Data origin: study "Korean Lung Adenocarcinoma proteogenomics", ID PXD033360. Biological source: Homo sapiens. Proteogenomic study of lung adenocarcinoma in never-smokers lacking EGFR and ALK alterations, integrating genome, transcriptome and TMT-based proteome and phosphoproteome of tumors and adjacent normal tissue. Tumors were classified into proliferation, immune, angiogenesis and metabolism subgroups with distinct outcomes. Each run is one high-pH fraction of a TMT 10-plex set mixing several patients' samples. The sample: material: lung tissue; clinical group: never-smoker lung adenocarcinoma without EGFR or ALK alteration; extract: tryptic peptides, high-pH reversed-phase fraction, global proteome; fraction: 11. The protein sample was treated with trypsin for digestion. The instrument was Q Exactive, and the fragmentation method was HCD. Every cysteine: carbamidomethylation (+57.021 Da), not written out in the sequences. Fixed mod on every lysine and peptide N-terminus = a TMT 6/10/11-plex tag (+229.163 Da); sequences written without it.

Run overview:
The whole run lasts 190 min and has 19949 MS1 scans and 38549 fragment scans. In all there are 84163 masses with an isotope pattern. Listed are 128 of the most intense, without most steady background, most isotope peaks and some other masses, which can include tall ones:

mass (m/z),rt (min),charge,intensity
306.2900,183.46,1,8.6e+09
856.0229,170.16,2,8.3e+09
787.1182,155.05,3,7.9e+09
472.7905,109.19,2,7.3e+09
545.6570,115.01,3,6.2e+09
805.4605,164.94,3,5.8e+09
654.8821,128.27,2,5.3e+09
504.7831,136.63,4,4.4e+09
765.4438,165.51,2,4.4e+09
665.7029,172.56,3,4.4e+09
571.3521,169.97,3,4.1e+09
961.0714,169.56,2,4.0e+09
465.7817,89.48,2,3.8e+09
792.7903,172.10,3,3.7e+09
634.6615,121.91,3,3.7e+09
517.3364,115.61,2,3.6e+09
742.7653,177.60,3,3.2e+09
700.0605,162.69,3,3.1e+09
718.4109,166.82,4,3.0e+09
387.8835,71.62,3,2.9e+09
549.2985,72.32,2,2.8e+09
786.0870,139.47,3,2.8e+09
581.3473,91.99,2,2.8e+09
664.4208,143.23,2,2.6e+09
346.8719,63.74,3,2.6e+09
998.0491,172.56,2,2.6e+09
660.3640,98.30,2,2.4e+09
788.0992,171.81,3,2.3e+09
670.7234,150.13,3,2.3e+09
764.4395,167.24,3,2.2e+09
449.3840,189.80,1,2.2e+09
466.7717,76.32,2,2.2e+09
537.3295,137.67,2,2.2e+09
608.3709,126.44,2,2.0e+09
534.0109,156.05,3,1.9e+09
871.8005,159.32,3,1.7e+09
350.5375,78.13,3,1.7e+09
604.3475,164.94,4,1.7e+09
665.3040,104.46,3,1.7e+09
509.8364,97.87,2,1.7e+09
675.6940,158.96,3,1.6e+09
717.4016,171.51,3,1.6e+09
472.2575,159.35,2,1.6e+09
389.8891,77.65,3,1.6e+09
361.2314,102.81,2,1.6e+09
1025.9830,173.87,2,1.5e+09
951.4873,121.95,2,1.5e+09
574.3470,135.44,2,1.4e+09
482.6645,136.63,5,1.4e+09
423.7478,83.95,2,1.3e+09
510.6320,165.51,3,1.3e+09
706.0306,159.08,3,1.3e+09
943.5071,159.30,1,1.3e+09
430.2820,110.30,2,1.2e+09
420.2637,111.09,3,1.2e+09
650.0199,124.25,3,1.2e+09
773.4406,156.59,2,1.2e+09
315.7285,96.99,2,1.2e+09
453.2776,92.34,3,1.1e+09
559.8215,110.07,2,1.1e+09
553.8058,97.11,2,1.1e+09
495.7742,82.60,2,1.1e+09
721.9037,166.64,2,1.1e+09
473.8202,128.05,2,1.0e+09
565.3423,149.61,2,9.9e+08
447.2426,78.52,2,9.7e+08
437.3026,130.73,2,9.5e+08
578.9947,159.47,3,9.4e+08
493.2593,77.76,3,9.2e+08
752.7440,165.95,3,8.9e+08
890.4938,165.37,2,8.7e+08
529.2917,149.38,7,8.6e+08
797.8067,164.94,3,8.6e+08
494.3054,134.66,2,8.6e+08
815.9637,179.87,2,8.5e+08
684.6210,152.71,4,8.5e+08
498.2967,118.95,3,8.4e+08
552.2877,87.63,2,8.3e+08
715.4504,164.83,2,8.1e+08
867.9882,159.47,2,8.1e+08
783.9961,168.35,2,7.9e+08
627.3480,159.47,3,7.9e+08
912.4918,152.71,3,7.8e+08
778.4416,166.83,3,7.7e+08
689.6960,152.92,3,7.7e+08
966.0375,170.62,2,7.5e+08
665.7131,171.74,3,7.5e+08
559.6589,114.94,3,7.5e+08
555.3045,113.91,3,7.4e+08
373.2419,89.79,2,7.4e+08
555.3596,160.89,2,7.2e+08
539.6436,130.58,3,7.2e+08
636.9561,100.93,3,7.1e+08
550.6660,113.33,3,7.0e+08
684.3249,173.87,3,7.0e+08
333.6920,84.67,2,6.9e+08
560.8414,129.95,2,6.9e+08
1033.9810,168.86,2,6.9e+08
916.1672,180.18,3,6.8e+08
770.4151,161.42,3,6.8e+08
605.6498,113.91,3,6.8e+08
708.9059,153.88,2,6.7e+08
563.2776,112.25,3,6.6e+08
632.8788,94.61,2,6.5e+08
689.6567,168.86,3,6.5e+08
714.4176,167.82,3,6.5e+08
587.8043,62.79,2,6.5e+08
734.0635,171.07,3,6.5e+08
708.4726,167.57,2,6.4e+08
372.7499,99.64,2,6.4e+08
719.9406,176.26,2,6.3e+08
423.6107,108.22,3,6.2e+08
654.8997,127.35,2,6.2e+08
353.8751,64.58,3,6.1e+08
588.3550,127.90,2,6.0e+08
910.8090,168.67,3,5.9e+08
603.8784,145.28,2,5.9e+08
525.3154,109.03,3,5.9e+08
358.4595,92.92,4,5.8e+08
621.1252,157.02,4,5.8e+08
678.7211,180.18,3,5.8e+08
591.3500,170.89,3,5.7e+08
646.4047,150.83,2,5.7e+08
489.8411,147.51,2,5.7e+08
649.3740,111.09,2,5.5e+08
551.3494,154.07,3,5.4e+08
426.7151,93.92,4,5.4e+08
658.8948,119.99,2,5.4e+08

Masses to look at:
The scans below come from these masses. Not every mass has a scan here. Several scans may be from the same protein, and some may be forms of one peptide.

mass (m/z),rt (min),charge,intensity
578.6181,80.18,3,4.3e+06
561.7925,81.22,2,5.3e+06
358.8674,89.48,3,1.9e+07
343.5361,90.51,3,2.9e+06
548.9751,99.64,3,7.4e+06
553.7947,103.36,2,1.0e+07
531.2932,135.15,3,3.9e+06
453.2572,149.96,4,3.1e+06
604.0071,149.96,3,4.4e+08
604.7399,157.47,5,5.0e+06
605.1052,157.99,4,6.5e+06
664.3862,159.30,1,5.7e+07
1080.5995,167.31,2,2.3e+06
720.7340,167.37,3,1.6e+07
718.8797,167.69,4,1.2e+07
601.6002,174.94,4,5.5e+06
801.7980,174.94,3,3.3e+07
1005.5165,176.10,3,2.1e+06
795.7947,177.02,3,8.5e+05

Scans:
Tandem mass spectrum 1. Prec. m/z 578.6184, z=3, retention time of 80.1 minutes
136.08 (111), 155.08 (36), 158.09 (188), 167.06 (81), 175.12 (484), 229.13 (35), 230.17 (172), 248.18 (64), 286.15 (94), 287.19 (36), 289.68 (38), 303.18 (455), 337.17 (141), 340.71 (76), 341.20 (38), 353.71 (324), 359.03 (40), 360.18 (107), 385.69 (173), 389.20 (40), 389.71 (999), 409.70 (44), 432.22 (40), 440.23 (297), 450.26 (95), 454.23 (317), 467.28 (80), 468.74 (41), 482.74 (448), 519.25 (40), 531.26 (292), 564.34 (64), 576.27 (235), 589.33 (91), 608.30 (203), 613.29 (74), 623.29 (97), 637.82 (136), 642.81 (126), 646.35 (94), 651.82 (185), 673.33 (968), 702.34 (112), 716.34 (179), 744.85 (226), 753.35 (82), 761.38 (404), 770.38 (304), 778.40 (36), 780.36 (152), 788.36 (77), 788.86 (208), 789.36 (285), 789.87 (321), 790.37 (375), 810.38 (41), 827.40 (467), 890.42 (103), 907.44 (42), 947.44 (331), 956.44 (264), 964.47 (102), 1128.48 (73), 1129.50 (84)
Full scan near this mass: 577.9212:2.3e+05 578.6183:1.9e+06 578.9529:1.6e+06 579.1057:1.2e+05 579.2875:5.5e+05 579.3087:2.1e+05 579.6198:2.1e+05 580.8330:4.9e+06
Potential peptides:
* GYRGDEGPPGSEGAR - 99%
Fragment matches:
136.08 111 immonium Y
155.08 36 int GP
158.09 188 y1-NH3
167.06 81 ?
175.12 484 y1
229.13 35 y2-NH3
230.17 172 tag ion
248.18 64 ?
286.15 94 y3-NH3
287.19 36 b1
289.68 38 ?
303.18 455 y3
337.17 141 y7^2+
340.71 76 ?
341.20 38 ?
353.71 324 ?
359.03 40 ?
360.18 107 ?
385.69 173 y8^2+
389.20 40 ?
389.71 999 b5^2+
409.70 44 ?
432.22 40 y4
440.23 297 ?
450.26 95 b2
454.23 317 b6^2+
467.28 80 ?
468.74 41 ?
482.74 448 b7^2+
519.25 40 y5
531.26 292 b8^2+
564.34 64 ?
576.27 235 y6
589.33 91 b3-NH3
608.30 203 b10^2+
613.29 74 ?
623.29 97 ?
637.82 136 ?
642.81 126 ?
646.35 94 b4-NH3
651.82 185 b11^2+
673.33 968 y7
702.34 112 ?
716.34 179 b12^2+
744.85 226 b13^2+
753.35 82 y8-NH3
761.38 404 b5-NH3
770.38 304 y8
778.40 36 b5
780.36 152 b14^2+
788.36 77 ?
788.86 208 ?
789.36 285 ?
789.87 321 ?
790.37 375 ?
810.38 41 y9-NH3
827.40 467 y9
890.42 103 b6-NH3
907.44 42 b6
947.44 331 b7-NH3
956.44 264 y10
964.47 102 b7
1128.48 73 y12
1129.50 84 y12 M+1

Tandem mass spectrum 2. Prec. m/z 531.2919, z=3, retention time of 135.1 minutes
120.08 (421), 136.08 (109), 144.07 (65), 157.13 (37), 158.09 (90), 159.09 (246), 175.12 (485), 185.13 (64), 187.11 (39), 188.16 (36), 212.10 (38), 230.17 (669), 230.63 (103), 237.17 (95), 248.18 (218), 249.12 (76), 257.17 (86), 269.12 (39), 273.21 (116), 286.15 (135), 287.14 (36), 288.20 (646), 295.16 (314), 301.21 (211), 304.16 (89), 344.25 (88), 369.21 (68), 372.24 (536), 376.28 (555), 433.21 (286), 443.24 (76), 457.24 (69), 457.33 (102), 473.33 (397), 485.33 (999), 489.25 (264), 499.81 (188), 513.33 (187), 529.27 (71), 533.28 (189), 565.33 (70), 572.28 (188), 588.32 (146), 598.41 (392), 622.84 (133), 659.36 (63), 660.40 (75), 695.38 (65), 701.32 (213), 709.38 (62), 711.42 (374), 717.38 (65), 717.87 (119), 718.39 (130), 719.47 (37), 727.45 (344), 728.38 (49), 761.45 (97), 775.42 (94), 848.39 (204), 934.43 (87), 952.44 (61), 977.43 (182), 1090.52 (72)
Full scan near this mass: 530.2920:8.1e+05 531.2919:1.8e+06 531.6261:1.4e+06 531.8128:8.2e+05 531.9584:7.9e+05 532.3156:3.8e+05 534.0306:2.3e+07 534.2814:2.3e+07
Potential peptides:
* AALLEFEERER - 99%
Fragment matches:
120.08 421 immonium F
136.08 109 ?
144.07 65 ?
157.13 37 int AL-CO
158.09 90 y1-NH3
159.09 246 ?
175.12 485 y1
185.13 64 int AL
187.11 39 ?
188.16 36 ?
212.10 38 ?
230.17 669 tag ion
230.63 103 y3^2+
237.17 95 ?
248.18 218 ?
249.12 76 ?
257.17 86 ?
269.12 39 ?
273.21 116 a1
286.15 135 y2-H2O
287.14 36 y2-NH3
288.20 646 ?
295.16 314 y4^2+
301.21 211 b1
304.16 89 y2
344.25 88 a2
369.21 68 ?
372.24 536 b2
376.28 555 ?
433.21 286 y6^2+
443.24 76 y3-NH3
457.24 69 ?
457.33 102 a3
473.33 397 ?
485.33 999 b3
489.25 264 ?
499.81 188 ?
513.33 187 ?
529.27 71 ?
533.28 189 ?
565.33 70 ?
572.28 188 y4-NH3
588.32 146 ?
598.41 392 b4
622.84 133 ?
659.36 63 ?
660.40 75 ?
695.38 65 ?
701.32 213 y5-NH3
709.38 62 b10^2+
711.42 374 ?
717.38 65 ?
717.87 119 ?
718.39 130 ?
719.47 37 ?
727.45 344 b5
728.38 49 ?
761.45 97 ?
775.42 94 ?
848.39 204 y6-NH3
934.43 87 ?
952.44 61 ?
977.43 182 y7-NH3
1090.52 72 y8-NH3

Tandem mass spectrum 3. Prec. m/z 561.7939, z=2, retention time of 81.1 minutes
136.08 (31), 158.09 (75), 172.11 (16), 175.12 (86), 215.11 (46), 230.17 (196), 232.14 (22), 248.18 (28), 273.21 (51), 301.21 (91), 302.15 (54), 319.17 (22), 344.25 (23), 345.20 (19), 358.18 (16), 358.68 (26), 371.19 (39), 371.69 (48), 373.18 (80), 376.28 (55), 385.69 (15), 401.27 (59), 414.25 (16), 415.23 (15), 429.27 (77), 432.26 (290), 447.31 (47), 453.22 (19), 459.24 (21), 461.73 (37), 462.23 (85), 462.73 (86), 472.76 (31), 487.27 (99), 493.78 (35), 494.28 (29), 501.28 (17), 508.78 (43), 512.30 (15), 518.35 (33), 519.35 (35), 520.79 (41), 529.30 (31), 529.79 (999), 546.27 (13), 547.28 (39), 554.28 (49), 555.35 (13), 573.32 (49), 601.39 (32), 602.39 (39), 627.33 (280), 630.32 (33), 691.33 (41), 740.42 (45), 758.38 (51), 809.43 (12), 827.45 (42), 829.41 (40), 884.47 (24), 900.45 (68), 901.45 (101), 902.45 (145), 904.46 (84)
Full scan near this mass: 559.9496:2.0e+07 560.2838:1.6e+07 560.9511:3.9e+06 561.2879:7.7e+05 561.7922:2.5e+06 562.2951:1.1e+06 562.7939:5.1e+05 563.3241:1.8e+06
Potential peptides:
* AQM(ox)DLSGR - 99%
Fragment matches:
136.08 31 ?
158.09 75 y1-NH3
172.11 16 ?
175.12 86 y1
215.11 46 y2-NH3
230.17 196 tag ion
232.14 22 y2
248.18 28 ?
273.21 51 a1
301.21 91 b1
302.15 54 y3-NH3
319.17 22 y3
344.25 23 ?
345.20 19 ?
358.18 16 ?
358.68 26 ?
371.19 39 ?
371.69 48 ?
373.18 80 ?
376.28 55 ?
385.69 15 ?
401.27 59 a2
414.25 16 y4-H2O
415.23 15 y4-NH3
429.27 77 b2
432.26 290 y4
447.31 47 ?
453.22 19 ?
459.24 21 ?
461.73 37 ?
462.23 85 ?
462.73 86 ?
472.76 31 ?
487.27 99 ?
493.78 35 ?
494.28 29 ?
501.28 17 ?
508.78 43 ?
512.30 15 b3-CH4SO
518.35 33 ?
519.35 35 ?
520.79 41 ?
529.30 31 ?
529.79 999 p-CH4SO^2+
546.27 13 ?
547.28 39 y5
554.28 49 ?
555.35 13 ?
573.32 49 ?
601.39 32 ?
602.39 39 ?
627.33 280 b4-CH4SO
630.32 33 y6-CH4SO
691.33 41 b4
740.42 45 b5-CH4SO
758.38 51 y7-CH4SO
809.43 12 ?
827.45 42 b6-CH4SO
829.41 40 ?
884.47 24 b7-CH4SO
900.45 68 ?
901.45 101 ?
902.45 145 ?
904.46 84 ?

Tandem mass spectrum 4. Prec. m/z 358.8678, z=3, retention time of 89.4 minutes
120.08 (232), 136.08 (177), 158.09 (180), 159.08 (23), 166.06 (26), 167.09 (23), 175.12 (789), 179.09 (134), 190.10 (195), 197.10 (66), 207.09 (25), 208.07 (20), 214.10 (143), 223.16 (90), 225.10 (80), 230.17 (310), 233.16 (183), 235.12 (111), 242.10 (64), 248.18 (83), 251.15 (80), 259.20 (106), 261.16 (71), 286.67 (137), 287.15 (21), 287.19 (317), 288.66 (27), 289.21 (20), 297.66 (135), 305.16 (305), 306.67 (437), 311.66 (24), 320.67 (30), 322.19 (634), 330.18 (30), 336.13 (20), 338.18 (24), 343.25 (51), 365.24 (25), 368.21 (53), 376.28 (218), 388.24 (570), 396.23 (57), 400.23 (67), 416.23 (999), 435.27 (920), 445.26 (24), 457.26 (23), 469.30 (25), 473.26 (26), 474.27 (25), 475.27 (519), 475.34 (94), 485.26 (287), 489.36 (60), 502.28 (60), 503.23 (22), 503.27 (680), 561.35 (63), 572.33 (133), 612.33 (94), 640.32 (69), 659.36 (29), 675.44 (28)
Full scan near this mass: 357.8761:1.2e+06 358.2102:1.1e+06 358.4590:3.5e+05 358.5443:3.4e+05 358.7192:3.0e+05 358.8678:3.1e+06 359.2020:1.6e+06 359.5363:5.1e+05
Potential peptides:
* GESHLFR - 99%
Fragment matches:
120.08 232 immonium F
136.08 177 ?
158.09 180 y1-NH3
159.08 23 ?
166.06 26 ?
167.09 23 ?
175.12 789 y1
179.09 134 ?
190.10 195 ?
197.10 66 int SH-CO
207.09 25 int SH-H2O
208.07 20 ?
214.10 143 ?
223.16 90 int HL-CO
225.10 80 int SH
230.17 310 tag ion
233.16 183 int LF-CO
235.12 111 ?
242.10 64 ?
248.18 83 ?
251.15 80 int HL
259.20 106 a1
261.16 71 int LF
286.67 137 y4^2+
287.15 21 ?
287.19 317 b1
288.66 27 ?
289.21 20 ?
297.66 135 ?
305.16 305 y2-NH3
306.67 437 ?
311.66 24 b4-H2O^2+
320.67 30 b4^2+
322.19 634 y2
330.18 30 y5^2+
336.13 20 ?
338.18 24 int SHL
343.25 51 ?
365.24 25 ?
368.21 53 ?
376.28 218 ?
388.24 570 a2
396.23 57 ?
400.23 67 ?
416.23 999 b2
435.27 920 y3
445.26 24 ?
457.26 23 ?
469.30 25 ?
473.26 26 ?
474.27 25 ?
475.27 519 a3
475.34 94 ?
485.26 287 b3-H2O
489.36 60 ?
502.28 60 ?
503.23 22 ?
503.27 680 b3
561.35 63 ?
572.33 133 y4
612.33 94 a4
640.32 69 b4
659.36 29 y5
675.44 28 ?

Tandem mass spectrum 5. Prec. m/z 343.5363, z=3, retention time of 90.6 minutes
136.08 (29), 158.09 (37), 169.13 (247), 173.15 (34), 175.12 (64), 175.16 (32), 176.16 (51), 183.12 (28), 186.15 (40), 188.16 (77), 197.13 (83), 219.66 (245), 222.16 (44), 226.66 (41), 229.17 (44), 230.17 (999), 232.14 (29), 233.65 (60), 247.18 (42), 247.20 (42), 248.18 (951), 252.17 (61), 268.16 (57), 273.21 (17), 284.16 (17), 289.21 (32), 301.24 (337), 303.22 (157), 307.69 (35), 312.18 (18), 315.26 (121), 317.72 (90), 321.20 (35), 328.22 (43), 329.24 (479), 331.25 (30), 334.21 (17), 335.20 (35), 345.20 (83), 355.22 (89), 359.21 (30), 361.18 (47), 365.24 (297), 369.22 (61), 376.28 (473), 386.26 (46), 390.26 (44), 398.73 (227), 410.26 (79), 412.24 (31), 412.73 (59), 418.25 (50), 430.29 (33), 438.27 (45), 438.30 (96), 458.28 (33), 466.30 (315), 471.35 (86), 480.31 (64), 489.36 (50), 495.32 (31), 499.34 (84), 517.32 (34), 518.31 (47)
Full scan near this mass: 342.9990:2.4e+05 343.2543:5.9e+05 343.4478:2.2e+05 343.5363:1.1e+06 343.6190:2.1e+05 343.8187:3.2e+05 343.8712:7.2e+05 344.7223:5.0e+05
Potential peptides: unassigned

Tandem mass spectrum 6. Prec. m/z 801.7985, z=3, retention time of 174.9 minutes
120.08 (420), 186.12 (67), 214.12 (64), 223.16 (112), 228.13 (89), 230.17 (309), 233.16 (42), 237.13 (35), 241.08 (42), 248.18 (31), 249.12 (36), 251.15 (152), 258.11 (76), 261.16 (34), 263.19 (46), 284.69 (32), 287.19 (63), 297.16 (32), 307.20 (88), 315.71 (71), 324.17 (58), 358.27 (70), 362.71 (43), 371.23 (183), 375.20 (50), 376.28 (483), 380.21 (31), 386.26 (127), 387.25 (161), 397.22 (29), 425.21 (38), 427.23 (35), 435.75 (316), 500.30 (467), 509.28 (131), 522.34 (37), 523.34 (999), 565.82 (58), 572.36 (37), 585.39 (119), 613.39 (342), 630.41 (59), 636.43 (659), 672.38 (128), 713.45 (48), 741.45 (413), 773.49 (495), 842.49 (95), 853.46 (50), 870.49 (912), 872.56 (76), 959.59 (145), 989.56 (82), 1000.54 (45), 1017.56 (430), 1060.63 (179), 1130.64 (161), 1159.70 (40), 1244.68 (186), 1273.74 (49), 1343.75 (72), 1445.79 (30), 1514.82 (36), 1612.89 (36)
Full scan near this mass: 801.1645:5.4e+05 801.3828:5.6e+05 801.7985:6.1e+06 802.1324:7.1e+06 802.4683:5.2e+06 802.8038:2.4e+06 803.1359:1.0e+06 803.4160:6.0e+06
Potential peptides:
* GVNLQEFLNVTSVHLFK - 99%
Fragment matches:
120.08 420 immonium F
186.12 67 int VN-CO
214.12 64 int VN
223.16 112 int HL-CO
228.13 89 int NL
230.17 309 tag ion
233.16 42 int FL-CO
237.13 35 int VH
241.08 42 ?
248.18 31 ?
249.12 36 ?
251.15 152 int HL
258.11 76 int QE
261.16 34 int FL
263.19 46 ?
284.69 32 ?
287.19 63 b1
297.16 32 ?
307.20 88 ?
315.71 71 ?
324.17 58 int SVH
358.27 70 a2
362.71 43 ?
371.23 183 ?
375.20 50 int FLN
376.28 483 y1
380.21 31 ?
386.26 127 b2
387.25 161 y4^2+
397.22 29 ?
425.21 38 int TSVH
427.23 35 ?
435.75 316 ?
500.30 467 b3
509.28 131 ?
522.34 37 ?
523.34 999 y2
565.82 58 ?
572.36 37 ?
585.39 119 a4
613.39 342 b4
630.41 59 ?
636.43 659 y3
672.38 128 ?
713.45 48 a5
741.45 413 b5
773.49 495 y4
842.49 95 a6
853.46 50 b6-NH3
870.49 912 b6
872.56 76 y5
959.59 145 y6
989.56 82 a7
1000.54 45 b7-NH3
1017.56 430 b7
1060.63 179 y7
1130.64 161 b8
1159.70 40 y8
1244.68 186 b9
1273.74 49 y9
1343.75 72 b10
1445.79 30 ?
1514.82 36 ?
1612.89 36 b13-H2O

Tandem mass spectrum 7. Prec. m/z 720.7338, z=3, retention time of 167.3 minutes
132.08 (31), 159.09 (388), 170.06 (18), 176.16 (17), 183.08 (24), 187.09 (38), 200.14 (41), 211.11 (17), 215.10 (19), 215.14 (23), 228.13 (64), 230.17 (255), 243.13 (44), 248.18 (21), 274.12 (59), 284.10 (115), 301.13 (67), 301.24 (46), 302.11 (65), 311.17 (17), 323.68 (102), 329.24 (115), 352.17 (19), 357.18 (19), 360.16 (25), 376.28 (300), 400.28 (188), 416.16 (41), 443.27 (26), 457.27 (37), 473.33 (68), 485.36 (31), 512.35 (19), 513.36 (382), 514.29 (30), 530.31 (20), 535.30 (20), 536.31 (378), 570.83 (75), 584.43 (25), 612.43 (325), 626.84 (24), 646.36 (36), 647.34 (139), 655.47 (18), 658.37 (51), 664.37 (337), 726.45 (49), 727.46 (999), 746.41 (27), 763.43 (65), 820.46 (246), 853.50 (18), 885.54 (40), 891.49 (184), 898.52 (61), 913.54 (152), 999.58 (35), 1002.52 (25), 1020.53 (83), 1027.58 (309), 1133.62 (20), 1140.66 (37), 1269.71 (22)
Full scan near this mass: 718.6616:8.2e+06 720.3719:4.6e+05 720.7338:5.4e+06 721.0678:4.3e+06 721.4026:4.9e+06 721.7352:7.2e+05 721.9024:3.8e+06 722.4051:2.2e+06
Potential peptides:
* VALVDWNLEAGVQCK - 99%
Fragment matches:
132.08 31 ?
159.09 388 immonium W
170.06 18 ?
176.16 17 ?
183.08 24 ?
187.09 38 ?
200.14 41 int NL-CO
211.11 17 ?
215.10 19 int VD
215.14 23 int LE-CO
228.13 64 int NL
230.17 255 tag ion
243.13 44 int LE
248.18 21 ?
274.12 59 int DW-CO
284.10 115 ?
301.13 67 int WN
301.24 46 a1
302.11 65 int DW
311.17 17 ?
323.68 102 ?
329.24 115 b1
352.17 19 ?
357.18 19 int NLE
360.16 25 ?
376.28 300 y1
400.28 188 b2
416.16 41 int DWN
443.27 26 ?
457.27 37 ?
473.33 68 ?
485.36 31 a3
512.35 19 ?
513.36 382 b3
514.29 30 ?
530.31 20 ?
535.30 20 ?
536.31 378 y2
570.83 75 ?
584.43 25 a4
612.43 325 b4
626.84 24 ?
646.36 36 y3-H2O
647.34 139 y3-NH3
655.47 18 ?
658.37 51 ?
664.37 337 y3
726.45 49 ?
727.46 999 b5
746.41 27 y4-NH3
763.43 65 y4
820.46 246 y5
853.50 18 ?
885.54 40 a6
891.49 184 y6
898.52 61 ?
913.54 152 b6
999.58 35 a7
1002.52 25 y7-H2O
1020.53 83 y7
1027.58 309 b7
1133.62 20 y8
1140.66 37 b8
1269.71 22 b9

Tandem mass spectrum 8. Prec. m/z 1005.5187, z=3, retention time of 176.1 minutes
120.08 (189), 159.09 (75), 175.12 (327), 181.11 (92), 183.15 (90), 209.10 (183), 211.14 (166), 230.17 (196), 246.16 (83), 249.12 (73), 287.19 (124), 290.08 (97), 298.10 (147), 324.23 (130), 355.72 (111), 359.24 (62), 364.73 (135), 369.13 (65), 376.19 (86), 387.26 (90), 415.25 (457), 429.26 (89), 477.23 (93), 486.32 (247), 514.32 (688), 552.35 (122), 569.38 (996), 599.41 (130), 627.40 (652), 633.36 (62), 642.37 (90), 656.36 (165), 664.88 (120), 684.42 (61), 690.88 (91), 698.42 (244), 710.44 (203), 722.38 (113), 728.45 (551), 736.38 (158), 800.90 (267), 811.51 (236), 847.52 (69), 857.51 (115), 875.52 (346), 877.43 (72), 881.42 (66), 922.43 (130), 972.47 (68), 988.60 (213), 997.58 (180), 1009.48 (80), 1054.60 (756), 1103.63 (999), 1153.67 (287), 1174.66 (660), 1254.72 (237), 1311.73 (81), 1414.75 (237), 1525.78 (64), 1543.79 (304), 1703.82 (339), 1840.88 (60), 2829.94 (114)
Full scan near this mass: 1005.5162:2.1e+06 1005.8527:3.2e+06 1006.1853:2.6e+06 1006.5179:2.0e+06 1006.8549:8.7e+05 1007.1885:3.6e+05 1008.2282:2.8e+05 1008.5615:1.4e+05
Potential peptides:
* GQVITFLDAHCECTVGWLEPLLAR - 99%
Fragment matches:
120.08 189 immonium F
159.09 75 immonium W
175.12 327 y1
181.11 92 int AH-CO
183.15 90 int PL-CO
209.10 183 int AH
211.14 166 int PL
230.17 196 tag ion
246.16 83 y2
249.12 73 int TF
287.19 124 b1
290.08 97 int CE
298.10 147 int HC
324.23 130 int PLL
355.72 111 ?
359.24 62 y3
364.73 135 ?
369.13 65 int AHC
376.19 86 int FLD
387.26 90 a2
415.25 457 b2
429.26 89 ?
477.23 93 int TFLD
486.32 247 a3
514.32 688 b3
552.35 122 y5-NH3
569.38 996 y5
599.41 130 a4
627.40 652 b4
633.36 62 ?
642.37 90 ?
656.36 165 b10^2+
664.88 120 ?
684.42 61 ?
690.88 91 ?
698.42 244 y6
710.44 203 b5-H2O
722.38 113 ?
728.45 551 b5
736.38 158 b11^2+
800.90 267 b12^2+
811.51 236 y7
847.52 69 a6
857.51 115 b6-H2O
875.52 346 b6
877.43 72 ?
881.42 66 ?
922.43 130 b14-H2O^2+
972.47 68 b15-NH3^2+
988.60 213 b7
997.58 180 y8
1009.48 80 b16^2+
1054.60 756 y9
1103.63 999 b8
1153.67 287 y10
1174.66 660 b9
1254.72 237 y11
1311.73 81 b10
1414.75 237 y12
1525.78 64 y13-H2O
1543.79 304 y13
1703.82 339 y14
1840.88 60 y15
2829.94 114 ?

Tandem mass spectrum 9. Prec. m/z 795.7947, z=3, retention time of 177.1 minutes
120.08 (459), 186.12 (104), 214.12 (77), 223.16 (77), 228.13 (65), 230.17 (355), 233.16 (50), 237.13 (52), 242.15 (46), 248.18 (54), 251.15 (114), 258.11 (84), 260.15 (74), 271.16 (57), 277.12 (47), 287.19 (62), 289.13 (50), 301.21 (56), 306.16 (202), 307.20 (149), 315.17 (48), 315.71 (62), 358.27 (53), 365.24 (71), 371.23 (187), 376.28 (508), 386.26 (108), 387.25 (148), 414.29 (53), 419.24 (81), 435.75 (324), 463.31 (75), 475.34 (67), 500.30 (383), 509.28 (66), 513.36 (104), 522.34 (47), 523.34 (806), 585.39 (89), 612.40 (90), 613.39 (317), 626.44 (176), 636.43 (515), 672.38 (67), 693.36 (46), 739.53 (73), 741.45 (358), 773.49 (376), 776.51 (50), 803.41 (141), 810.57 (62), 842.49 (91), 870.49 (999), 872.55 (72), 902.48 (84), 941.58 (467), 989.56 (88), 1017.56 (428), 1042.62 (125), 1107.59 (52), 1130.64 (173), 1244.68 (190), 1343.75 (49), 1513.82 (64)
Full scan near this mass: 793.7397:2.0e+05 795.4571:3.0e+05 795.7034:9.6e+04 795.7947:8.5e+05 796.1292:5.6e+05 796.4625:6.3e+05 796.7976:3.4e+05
Compared with scan 6, the neutral mass is about 18.01 Da lighter. Shared peaks include that scan's b9, b10, y1, y2, y3, y4, y4^2+ and y5. Shifted by that mass: that scan's y6 to 941.58, y7 to 1042.62.
Potential peptides:
* GVNLQEFLNVTS(-h2o)VHLFK - 90%
Fragment matches:
120.08 459 immonium F
186.12 104 int VN-CO
214.12 77 int VN
223.16 77 int HL-CO
228.13 65 int NL
230.17 355 tag ion
233.16 50 ?
237.13 52 int VH
242.15 46 int LQ
248.18 54 ?
251.15 114 int HL
258.11 84 int QE
260.15 74 ?
271.16 57 ?
277.12 47 int EF
287.19 62 b1
289.13 50 ?
301.21 56 ?
306.16 202 int S(-h2o)VH
307.20 149 ?
315.17 48 int NVT
315.71 62 ?
358.27 53 a2
365.24 71 ?
371.23 187 ?
376.28 508 y1
386.26 108 b2
387.25 148 y4^2+
414.29 53 ?
419.24 81 int S(-h2o)VHL
435.75 324 ?
463.31 75 ?
475.34 67 ?
500.30 383 b3
509.28 66 ?
513.36 104 ?
522.34 47 ?
523.34 806 y2
585.39 89 a4
612.40 90 ?
613.39 317 b4
626.44 176 ?
636.43 515 y3
672.38 67 ?
693.36 46 ?
739.53 73 ?
741.45 358 b5
773.49 376 y4
776.51 50 ?
803.41 141 ?
810.57 62 ?
842.49 91 a6
870.49 999 b6
872.55 72 y5
902.48 84 ?
941.58 467 y6
989.56 88 a7
1017.56 428 b7
1042.62 125 y7
1107.59 52 ?
1130.64 173 b8
1244.68 190 b9
1343.75 49 b10
1513.82 64 b12

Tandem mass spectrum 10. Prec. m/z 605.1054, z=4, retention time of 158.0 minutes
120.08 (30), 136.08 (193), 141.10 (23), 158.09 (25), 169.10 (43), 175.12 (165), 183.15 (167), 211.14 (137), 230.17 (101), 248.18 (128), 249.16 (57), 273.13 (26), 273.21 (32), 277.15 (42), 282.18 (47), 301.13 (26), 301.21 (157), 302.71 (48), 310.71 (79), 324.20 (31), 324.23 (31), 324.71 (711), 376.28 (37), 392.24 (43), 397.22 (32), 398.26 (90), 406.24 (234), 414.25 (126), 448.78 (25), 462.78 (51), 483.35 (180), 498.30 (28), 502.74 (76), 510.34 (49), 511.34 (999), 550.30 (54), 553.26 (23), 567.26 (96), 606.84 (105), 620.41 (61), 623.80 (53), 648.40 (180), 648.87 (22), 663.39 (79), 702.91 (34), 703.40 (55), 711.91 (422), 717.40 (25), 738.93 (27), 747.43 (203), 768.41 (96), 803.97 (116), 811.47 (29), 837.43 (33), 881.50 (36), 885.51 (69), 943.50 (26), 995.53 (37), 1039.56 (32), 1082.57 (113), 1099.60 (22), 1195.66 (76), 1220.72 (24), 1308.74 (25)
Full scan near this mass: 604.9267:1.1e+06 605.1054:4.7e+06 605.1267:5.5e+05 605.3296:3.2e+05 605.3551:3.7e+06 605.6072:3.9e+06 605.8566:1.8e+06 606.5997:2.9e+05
Potential peptides:
* APLHYLAPLLSNLSQRPAAR - 99%
Fragment matches:
120.08 30 ?
136.08 193 immonium Y
141.10 23 int AP-CO
158.09 25 y1-NH3
169.10 43 int AP
175.12 165 y1
183.15 167 int PL-CO
211.14 137 int PL
230.17 101 tag ion
248.18 128 ?
249.16 57 int YL-CO
273.13 26 int HY-CO
273.21 32 a1
277.15 42 int YL
282.18 47 int LAP
301.13 26 int HY
301.21 157 b1
302.71 48 ?
310.71 79 ?
324.20 31 ?
324.23 31 int PLL
324.71 711 b4^2+
376.28 37 ?
392.24 43 ?
397.22 32 y4-NH3
398.26 90 b2
406.24 234 b5^2+
414.25 126 y4
448.78 25 ?
462.78 51 b6^2+
483.35 180 a3
498.30 28 b7^2+
502.74 76 ?
510.34 49 ?
511.34 999 b3
550.30 54 y10^2+
553.26 23 ?
567.26 96 ?
606.84 105 y11^2+
620.41 61 a4
623.80 53 ?
648.40 180 b4
648.87 22 ?
663.39 79 y12^2+
702.91 34 y13-H2O^2+
703.40 55 y13-NH3^2+
711.91 422 y13^2+
717.40 25 ?
738.93 27 ?
747.43 203 y14^2+
768.41 96 y7-NH3
803.97 116 y15^2+
811.47 29 b5
837.43 33 ?
881.50 36 y8-NH3
885.51 69 y16^2+
943.50 26 ?
995.53 37 y9-NH3
1039.56 32 ?
1082.57 113 y10-NH3
1099.60 22 y10
1195.66 76 y11-NH3
1220.72 24 ?
1308.74 25 y12-NH3

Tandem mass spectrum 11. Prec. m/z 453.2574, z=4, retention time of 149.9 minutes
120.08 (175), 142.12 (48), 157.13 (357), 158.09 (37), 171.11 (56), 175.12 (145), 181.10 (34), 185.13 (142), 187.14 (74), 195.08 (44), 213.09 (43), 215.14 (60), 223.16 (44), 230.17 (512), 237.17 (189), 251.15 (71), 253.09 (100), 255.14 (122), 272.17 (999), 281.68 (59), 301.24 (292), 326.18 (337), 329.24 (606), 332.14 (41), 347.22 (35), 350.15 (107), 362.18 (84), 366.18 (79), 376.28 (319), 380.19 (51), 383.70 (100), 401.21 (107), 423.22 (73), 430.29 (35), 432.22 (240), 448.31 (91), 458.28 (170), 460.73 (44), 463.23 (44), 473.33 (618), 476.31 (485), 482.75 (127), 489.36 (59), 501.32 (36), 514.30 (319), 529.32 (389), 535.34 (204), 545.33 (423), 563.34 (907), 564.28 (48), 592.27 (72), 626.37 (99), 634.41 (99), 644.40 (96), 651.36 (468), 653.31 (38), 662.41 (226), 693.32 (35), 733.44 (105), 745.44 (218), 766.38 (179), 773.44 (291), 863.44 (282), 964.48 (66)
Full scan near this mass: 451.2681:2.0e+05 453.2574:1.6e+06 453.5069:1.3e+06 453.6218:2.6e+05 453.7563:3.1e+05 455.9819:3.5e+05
Potential peptides:
* VFSVAITPDHLEPR - 99%
Fragment matches:
120.08 175 immonium F
142.12 48 ?
157.13 357 int AI-CO
158.09 37 y1-NH3
171.11 56 int VA
175.12 145 y1
181.10 34 ?
185.13 142 int AI
187.14 74 int IT-CO
195.08 44 ?
213.09 43 int PD
215.14 60 int IT
223.16 44 int HL-CO
230.17 512 tag ion
237.17 189 ?
251.15 71 int HL
253.09 100 int DH
255.14 122 y2-NH3
272.17 999 y2
281.68 59 ?
301.24 292 a1
326.18 337 y5^2+
329.24 606 b1
332.14 41 ?
347.22 35 ?
350.15 107 int PDH
362.18 84 int HLE-H2O
366.18 79 int DHL
376.28 319 ?
380.19 51 int HLE
383.70 100 y6^2+
401.21 107 y3
423.22 73 y7-H2O^2+
430.29 35 ?
432.22 240 y7^2+
448.31 91 a2
458.28 170 ?
460.73 44 ?
463.23 44 int PDHL
473.33 618 ?
476.31 485 b2
482.75 127 y8^2+
489.36 59 ?
501.32 36 ?
514.30 319 y4
529.32 389 ?
535.34 204 a3
545.33 423 b3-H2O
563.34 907 b3
564.28 48 ?
592.27 72 int PDHLE
626.37 99 ?
634.41 99 a4
644.40 96 b4-H2O
651.36 468 y5
653.31 38 ?
662.41 226 b4
693.32 35 ?
733.44 105 b5
745.44 218 ?
766.38 179 y6
773.44 291 ?
863.44 282 y7
964.48 66 y8

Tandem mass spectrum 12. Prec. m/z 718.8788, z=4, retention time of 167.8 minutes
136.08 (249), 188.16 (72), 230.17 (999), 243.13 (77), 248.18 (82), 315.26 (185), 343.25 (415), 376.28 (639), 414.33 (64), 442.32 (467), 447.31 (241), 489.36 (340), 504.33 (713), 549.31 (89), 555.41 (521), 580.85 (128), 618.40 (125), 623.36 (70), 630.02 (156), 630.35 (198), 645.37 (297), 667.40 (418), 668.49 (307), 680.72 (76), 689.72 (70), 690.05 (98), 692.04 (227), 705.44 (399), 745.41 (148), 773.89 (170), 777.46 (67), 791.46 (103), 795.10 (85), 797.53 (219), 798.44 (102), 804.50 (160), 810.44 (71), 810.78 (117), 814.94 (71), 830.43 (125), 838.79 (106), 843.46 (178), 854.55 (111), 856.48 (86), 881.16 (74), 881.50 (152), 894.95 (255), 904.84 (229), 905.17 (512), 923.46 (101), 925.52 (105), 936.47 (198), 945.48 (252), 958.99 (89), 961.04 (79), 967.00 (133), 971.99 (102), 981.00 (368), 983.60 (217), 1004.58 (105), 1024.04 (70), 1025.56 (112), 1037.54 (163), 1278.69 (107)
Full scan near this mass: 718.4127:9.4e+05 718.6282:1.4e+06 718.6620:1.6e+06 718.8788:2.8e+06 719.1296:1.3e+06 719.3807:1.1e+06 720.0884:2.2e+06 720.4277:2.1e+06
Potential peptides:
* FQEGQEEERLALETALMYGAK as its M+1 isotope - 99%
Fragment matches:
136.08 249 immonium Y
188.16 72 ?
230.17 999 tag ion
243.13 77 ?
248.18 82 ?
315.26 185 ?
343.25 415 ?
376.28 639 y1
414.33 64 ?
442.32 467 ?
447.31 241 y2
489.36 340 ?
504.33 713 y3
549.31 89 ?
555.41 521 ?
580.85 128 ?
618.40 125 ?
623.36 70 ?
630.02 156 ?
630.35 198 ?
645.37 297 ?
667.40 418 y4
668.49 307 ?
680.72 76 ?
689.72 70 ?
690.05 98 ?
692.04 227 ?
705.44 399 ?
745.41 148 ?
773.89 170 b11^2+
777.46 67 ?
791.46 103 ?
795.10 85 ?
797.53 219 ?
798.44 102 y5
804.50 160 ?
810.44 71 ?
810.78 117 ?
814.94 71 ?
830.43 125 b12^2+
838.79 106 ?
843.46 178 ?
854.55 111 ?
856.48 86 ?
881.16 74 ?
881.50 152 ?
894.95 255 b13^2+
904.84 229 ?
905.17 512 ?
923.46 101 ?
925.52 105 ?
936.47 198 b14-H2O^2+
945.48 252 b14^2+
958.99 89 ?
961.04 79 ?
967.00 133 ?
971.99 102 b15-H2O^2+
981.00 368 b15^2+
983.60 217 ?
1004.58 105 ?
1024.04 70 ?
1025.56 112 ?
1037.54 163 b16^2+
1278.69 107 ?

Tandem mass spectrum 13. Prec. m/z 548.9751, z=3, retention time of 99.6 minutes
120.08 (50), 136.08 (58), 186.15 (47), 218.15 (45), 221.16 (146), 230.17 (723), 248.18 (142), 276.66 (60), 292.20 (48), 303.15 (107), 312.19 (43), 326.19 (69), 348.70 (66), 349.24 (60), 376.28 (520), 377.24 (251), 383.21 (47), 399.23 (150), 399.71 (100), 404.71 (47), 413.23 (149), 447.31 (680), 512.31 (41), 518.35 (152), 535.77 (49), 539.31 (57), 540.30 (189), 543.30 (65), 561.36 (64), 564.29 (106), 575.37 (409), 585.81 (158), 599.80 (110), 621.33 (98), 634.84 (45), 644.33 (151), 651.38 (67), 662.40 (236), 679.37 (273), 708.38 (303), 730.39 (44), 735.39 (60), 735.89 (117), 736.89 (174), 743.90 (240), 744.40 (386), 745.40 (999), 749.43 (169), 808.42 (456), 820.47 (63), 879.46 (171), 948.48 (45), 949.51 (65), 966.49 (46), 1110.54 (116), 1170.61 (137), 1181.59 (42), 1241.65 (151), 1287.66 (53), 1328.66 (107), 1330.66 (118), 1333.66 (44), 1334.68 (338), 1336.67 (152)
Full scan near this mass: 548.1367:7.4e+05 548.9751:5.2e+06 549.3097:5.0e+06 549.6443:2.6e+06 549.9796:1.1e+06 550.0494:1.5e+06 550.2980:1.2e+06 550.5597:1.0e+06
Potential peptides:
* FYREASSGAAK - 99%
Fragment matches:
120.08 50 immonium F
136.08 58 immonium Y
186.15 47 ?
218.15 45 ?
221.16 146 ?
230.17 723 tag ion
248.18 142 ?
276.66 60 ?
292.20 48 ?
303.15 107 ?
312.19 43 ?
326.19 69 ?
348.70 66 b3^2+
349.24 60 a1
376.28 520 y1
377.24 251 b1
383.21 47 ?
399.23 150 ?
399.71 100 ?
404.71 47 b4-NH3^2+
413.23 149 b4^2+
447.31 680 y2
512.31 41 a2
518.35 152 y3
535.77 49 b7^2+
539.31 57 ?
540.30 189 b2
543.30 65 p-NH3^3+
561.36 64 ?
564.29 106 b8^2+
575.37 409 y4
585.81 158 ?
599.80 110 b9^2+
621.33 98 ?
634.84 45 y10^2+
644.33 151 ?
651.38 67 ?
662.40 236 y5
679.37 273 b3-NH3
708.38 303 ?
730.39 44 ?
735.39 60 ?
735.89 117 ?
736.89 174 ?
743.90 240 ?
744.40 386 ?
745.40 999 ?
749.43 169 y6
808.42 456 b4-NH3
820.47 63 y7
879.46 171 b5-NH3
948.48 45 ?
949.51 65 y8
966.49 46 b6-NH3
1110.54 116 b8-NH3
1170.61 137 ?
1181.59 42 b9-NH3
1241.65 151 ?
1287.66 53 ?
1328.66 107 ?
1330.66 118 ?
1333.66 44 ?
1334.68 338 ?
1336.67 152 ?

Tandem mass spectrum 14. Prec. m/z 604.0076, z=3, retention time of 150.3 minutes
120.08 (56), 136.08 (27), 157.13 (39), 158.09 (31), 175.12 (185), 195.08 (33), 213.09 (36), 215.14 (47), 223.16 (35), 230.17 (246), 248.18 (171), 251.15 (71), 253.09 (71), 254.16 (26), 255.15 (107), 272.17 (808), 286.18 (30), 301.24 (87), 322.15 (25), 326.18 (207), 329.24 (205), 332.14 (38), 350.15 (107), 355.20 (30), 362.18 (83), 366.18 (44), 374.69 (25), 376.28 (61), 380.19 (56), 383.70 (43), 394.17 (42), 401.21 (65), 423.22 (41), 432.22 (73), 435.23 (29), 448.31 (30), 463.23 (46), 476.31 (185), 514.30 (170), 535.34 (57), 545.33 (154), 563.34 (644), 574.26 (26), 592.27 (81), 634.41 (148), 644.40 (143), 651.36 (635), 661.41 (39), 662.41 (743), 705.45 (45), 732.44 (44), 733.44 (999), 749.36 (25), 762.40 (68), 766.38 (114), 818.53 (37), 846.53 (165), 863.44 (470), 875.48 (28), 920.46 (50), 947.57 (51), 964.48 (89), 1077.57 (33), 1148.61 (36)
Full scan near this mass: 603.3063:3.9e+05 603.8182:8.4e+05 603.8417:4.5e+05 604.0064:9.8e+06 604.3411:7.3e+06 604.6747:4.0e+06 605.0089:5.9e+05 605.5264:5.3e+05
Same neutral mass as scan 11, in a different charge state and at about the same time. The peaks in common include scan 11's y4, y5, y5^2+, y6, y6^2+, y7, y7^2+ and y8.
Potential peptides:
* VFSVAITPDHLEPR - 99%
Fragment matches:
120.08 56 immonium F
136.08 27 ?
157.13 39 ?
158.09 31 y1-NH3
175.12 185 y1
195.08 33 ?
213.09 36 int PD
215.14 47 int IT
223.16 35 int HL-CO
230.17 246 tag ion
248.18 171 ?
251.15 71 int HL
253.09 71 int DH
254.16 26 y2-H2O
255.15 107 y2-NH3
272.17 808 y2
286.18 30 int AIT
301.24 87 a1
322.15 25 ?
326.18 207 y5^2+
329.24 205 b1
332.14 38 ?
350.15 107 int PDH
355.20 30 ?
362.18 83 int HLE-H2O
366.18 44 int DHL
374.69 25 y6-H2O^2+
376.28 61 ?
380.19 56 int HLE
383.70 43 y6^2+
394.17 42 ?
401.21 65 y3
423.22 41 y7-H2O^2+
432.22 73 y7^2+
435.23 29 ?
448.31 30 a2
463.23 46 int PDHL
476.31 185 b2
514.30 170 y4
535.34 57 a3
545.33 154 b3-H2O
563.34 644 b3
574.26 26 ?
592.27 81 int PDHLE
634.41 148 a4
644.40 143 b4-H2O
651.36 635 y5
661.41 39 ?
662.41 743 b4
705.45 45 a5
732.44 44 ?
733.44 999 b5
749.36 25 y6-NH3
762.40 68 ?
766.38 114 y6
818.53 37 a6
846.53 165 b6
863.44 470 y7
875.48 28 ?
920.46 50 ?
947.57 51 b7
964.48 89 y8
1077.57 33 y9
1148.61 36 y10

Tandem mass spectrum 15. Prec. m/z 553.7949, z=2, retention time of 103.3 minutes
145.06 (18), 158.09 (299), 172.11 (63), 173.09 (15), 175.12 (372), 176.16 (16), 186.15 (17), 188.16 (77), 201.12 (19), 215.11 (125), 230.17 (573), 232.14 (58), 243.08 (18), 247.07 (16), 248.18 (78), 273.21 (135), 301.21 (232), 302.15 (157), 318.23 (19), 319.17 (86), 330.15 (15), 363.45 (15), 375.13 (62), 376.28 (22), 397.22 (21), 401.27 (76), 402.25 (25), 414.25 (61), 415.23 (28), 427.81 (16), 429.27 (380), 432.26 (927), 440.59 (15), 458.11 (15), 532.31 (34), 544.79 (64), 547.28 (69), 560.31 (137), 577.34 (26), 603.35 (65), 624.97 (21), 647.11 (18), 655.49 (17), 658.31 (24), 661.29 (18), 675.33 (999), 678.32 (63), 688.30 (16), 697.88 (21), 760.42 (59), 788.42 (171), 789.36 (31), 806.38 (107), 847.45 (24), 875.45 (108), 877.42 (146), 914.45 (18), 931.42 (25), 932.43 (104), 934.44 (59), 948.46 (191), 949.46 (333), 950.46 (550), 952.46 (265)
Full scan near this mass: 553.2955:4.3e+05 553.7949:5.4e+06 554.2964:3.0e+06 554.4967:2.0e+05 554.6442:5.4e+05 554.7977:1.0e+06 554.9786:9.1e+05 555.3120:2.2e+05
Compared with scan 3, the neutral mass is about 16.00 Da lighter. Shared peaks include scan 3's b1, b2, y1, y2, y3, y4 and y5. Shifted by that mass: scan 3's b4 to 675.33.
Potential peptides:
* AQMDLSGR - 99%
Fragment matches:
145.06 18 int SG
158.09 299 y1-NH3
172.11 63 ?
173.09 15 ?
175.12 372 y1
176.16 16 ?
186.15 17 ?
188.16 77 ?
201.12 19 int LS
215.11 125 y2-NH3
230.17 573 tag ion
232.14 58 y2
243.08 18 ?
247.07 16 int MD
248.18 78 ?
273.21 135 a1
301.21 232 b1
302.15 157 y3-NH3
318.23 19 ?
319.17 86 y3
330.15 15 ?
363.45 15 ?
375.13 62 int QMD
376.28 22 ?
397.22 21 ?
401.27 76 a2
402.25 25 ?
414.25 61 y4-H2O
415.23 28 y4-NH3
427.81 16 ?
429.27 380 b2
432.26 927 y4
440.59 15 ?
458.11 15 ?
532.31 34 a3
544.79 64 p-H2O^2+
547.28 69 y5
560.31 137 b3
577.34 26 ?
603.35 65 ?
624.97 21 ?
647.11 18 ?
655.49 17 ?
658.31 24 b4-NH3
661.29 18 y6-NH3
675.33 999 b4
678.32 63 y6
688.30 16 ?
697.88 21 ?
760.42 59 a5
788.42 171 b5
789.36 31 y7-NH3
806.38 107 y7
847.45 24 a6
875.45 108 b6
877.42 146 ?
914.45 18 ?
931.42 25 ?
932.43 104 ?
934.44 59 ?
948.46 191 ?
949.46 333 ?
950.46 550 ?
952.46 265 ?

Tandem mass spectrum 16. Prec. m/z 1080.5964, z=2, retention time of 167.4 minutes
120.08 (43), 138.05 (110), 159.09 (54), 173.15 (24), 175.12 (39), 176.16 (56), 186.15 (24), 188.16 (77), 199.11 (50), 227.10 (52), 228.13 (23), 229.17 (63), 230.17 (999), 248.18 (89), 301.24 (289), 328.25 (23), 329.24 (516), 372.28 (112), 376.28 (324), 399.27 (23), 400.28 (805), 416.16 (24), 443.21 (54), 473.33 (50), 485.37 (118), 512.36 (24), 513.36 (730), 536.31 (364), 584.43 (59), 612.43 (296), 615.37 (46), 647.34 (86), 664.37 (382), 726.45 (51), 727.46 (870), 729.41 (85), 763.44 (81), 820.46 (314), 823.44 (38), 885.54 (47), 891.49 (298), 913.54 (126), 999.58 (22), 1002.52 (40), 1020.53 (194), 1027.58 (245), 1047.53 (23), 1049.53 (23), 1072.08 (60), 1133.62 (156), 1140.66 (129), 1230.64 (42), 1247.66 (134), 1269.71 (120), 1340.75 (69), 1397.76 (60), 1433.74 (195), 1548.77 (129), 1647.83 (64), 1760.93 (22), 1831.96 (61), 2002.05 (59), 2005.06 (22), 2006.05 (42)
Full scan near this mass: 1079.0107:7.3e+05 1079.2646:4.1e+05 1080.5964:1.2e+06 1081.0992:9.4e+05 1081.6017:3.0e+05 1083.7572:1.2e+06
Same neutral mass as scan 7, in a different charge state and at about the same time. Recurring here: scan 7's y1, y2, y3, y4, y5, y6, y7 and y8.
Potential peptides:
* VALVDWNLEAGVQCK - 99%
Fragment matches:
120.08 43 ?
138.05 110 ?
159.09 54 immonium W
173.15 24 ?
175.12 39 ?
176.16 56 ?
186.15 24 ?
188.16 77 ?
199.11 50 ?
227.10 52 ?
228.13 23 int NL
229.17 63 ?
230.17 999 tag ion
248.18 89 ?
301.24 289 a1
328.25 23 ?
329.24 516 b1
372.28 112 a2
376.28 324 y1
399.27 23 ?
400.28 805 b2
416.16 24 int DWN
443.21 54 ?
473.33 50 ?
485.37 118 a3
512.36 24 ?
513.36 730 b3
536.31 364 y2
584.43 59 a4
612.43 296 b4
615.37 46 ?
647.34 86 y3-NH3
664.37 382 y3
726.45 51 ?
727.46 870 b5
729.41 85 ?
763.44 81 y4
820.46 314 y5
823.44 38 ?
885.54 47 a6
891.49 298 y6
913.54 126 b6
999.58 22 a7
1002.52 40 y7-H2O
1020.53 194 y7
1027.58 245 b7
1047.53 23 ?
1049.53 23 ?
1072.08 60 p-NH3^2+
1133.62 156 y8
1140.66 129 b8
1230.64 42 y9-NH3
1247.66 134 y9
1269.71 120 b9
1340.75 69 b10
1397.76 60 b11
1433.74 195 y10
1548.77 129 y11
1647.83 64 y12
1760.93 22 y13
1831.96 61 y14
2002.05 59 ?
2005.06 22 ?
2006.05 42 ?

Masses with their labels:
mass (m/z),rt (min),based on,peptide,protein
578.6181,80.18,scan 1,GYRGDEGPPGSEGAR,COL6A1
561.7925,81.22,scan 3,AQM(ox)DLSGR,F13A1
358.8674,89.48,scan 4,GESHLFR,COL6A1
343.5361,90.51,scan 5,not assigned,-
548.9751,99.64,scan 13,FYREASSGAAK,COL6A1
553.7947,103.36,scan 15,AQMDLSGR,F13A1
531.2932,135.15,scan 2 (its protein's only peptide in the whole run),AALLEFEERER,RBM33 (rests on one peptide)
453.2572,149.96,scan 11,VFSVAITPDHLEPR,COL6A1
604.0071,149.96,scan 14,VFSVAITPDHLEPR,COL6A1
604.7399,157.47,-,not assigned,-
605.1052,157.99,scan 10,APLHYLAPLLSNLSQRPAAR,HGH1
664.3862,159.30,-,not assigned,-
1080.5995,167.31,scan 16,VALVDWNLEAGVQCK,HPGD
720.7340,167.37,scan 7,VALVDWNLEAGVQCK,HPGD
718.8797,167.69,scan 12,FQEGQEEERLALETALMYGAK as its M+1 isotope,F13A1
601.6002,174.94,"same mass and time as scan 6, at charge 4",GVNLQEFLNVTSVHLFK,F13A1
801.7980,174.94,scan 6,GVNLQEFLNVTSVHLFK,F13A1
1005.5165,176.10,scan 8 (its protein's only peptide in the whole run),GQVITFLDAHCECTVGWLEPLLAR,GALNT1 (rests on one peptide)
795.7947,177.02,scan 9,GVNLQEFLNVTS(-h2o)VHLFK,F13A1

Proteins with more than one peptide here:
- Scans 1, 4, 11, 13 and 14: 4 peptides of Collagen alpha-1(VI) chain (COL6A1, P12109). These scans cover residues 186-199, 476-490, 926-936 and 999-1005 of its 1028 residues.
- Scans 3, 6, 9, 12 and 15: 3 peptides of Coagulation factor XIII A chain (F13A1, P00488). These scans cover residues 39-55, 246-253 and 484-504 of its 732 residues.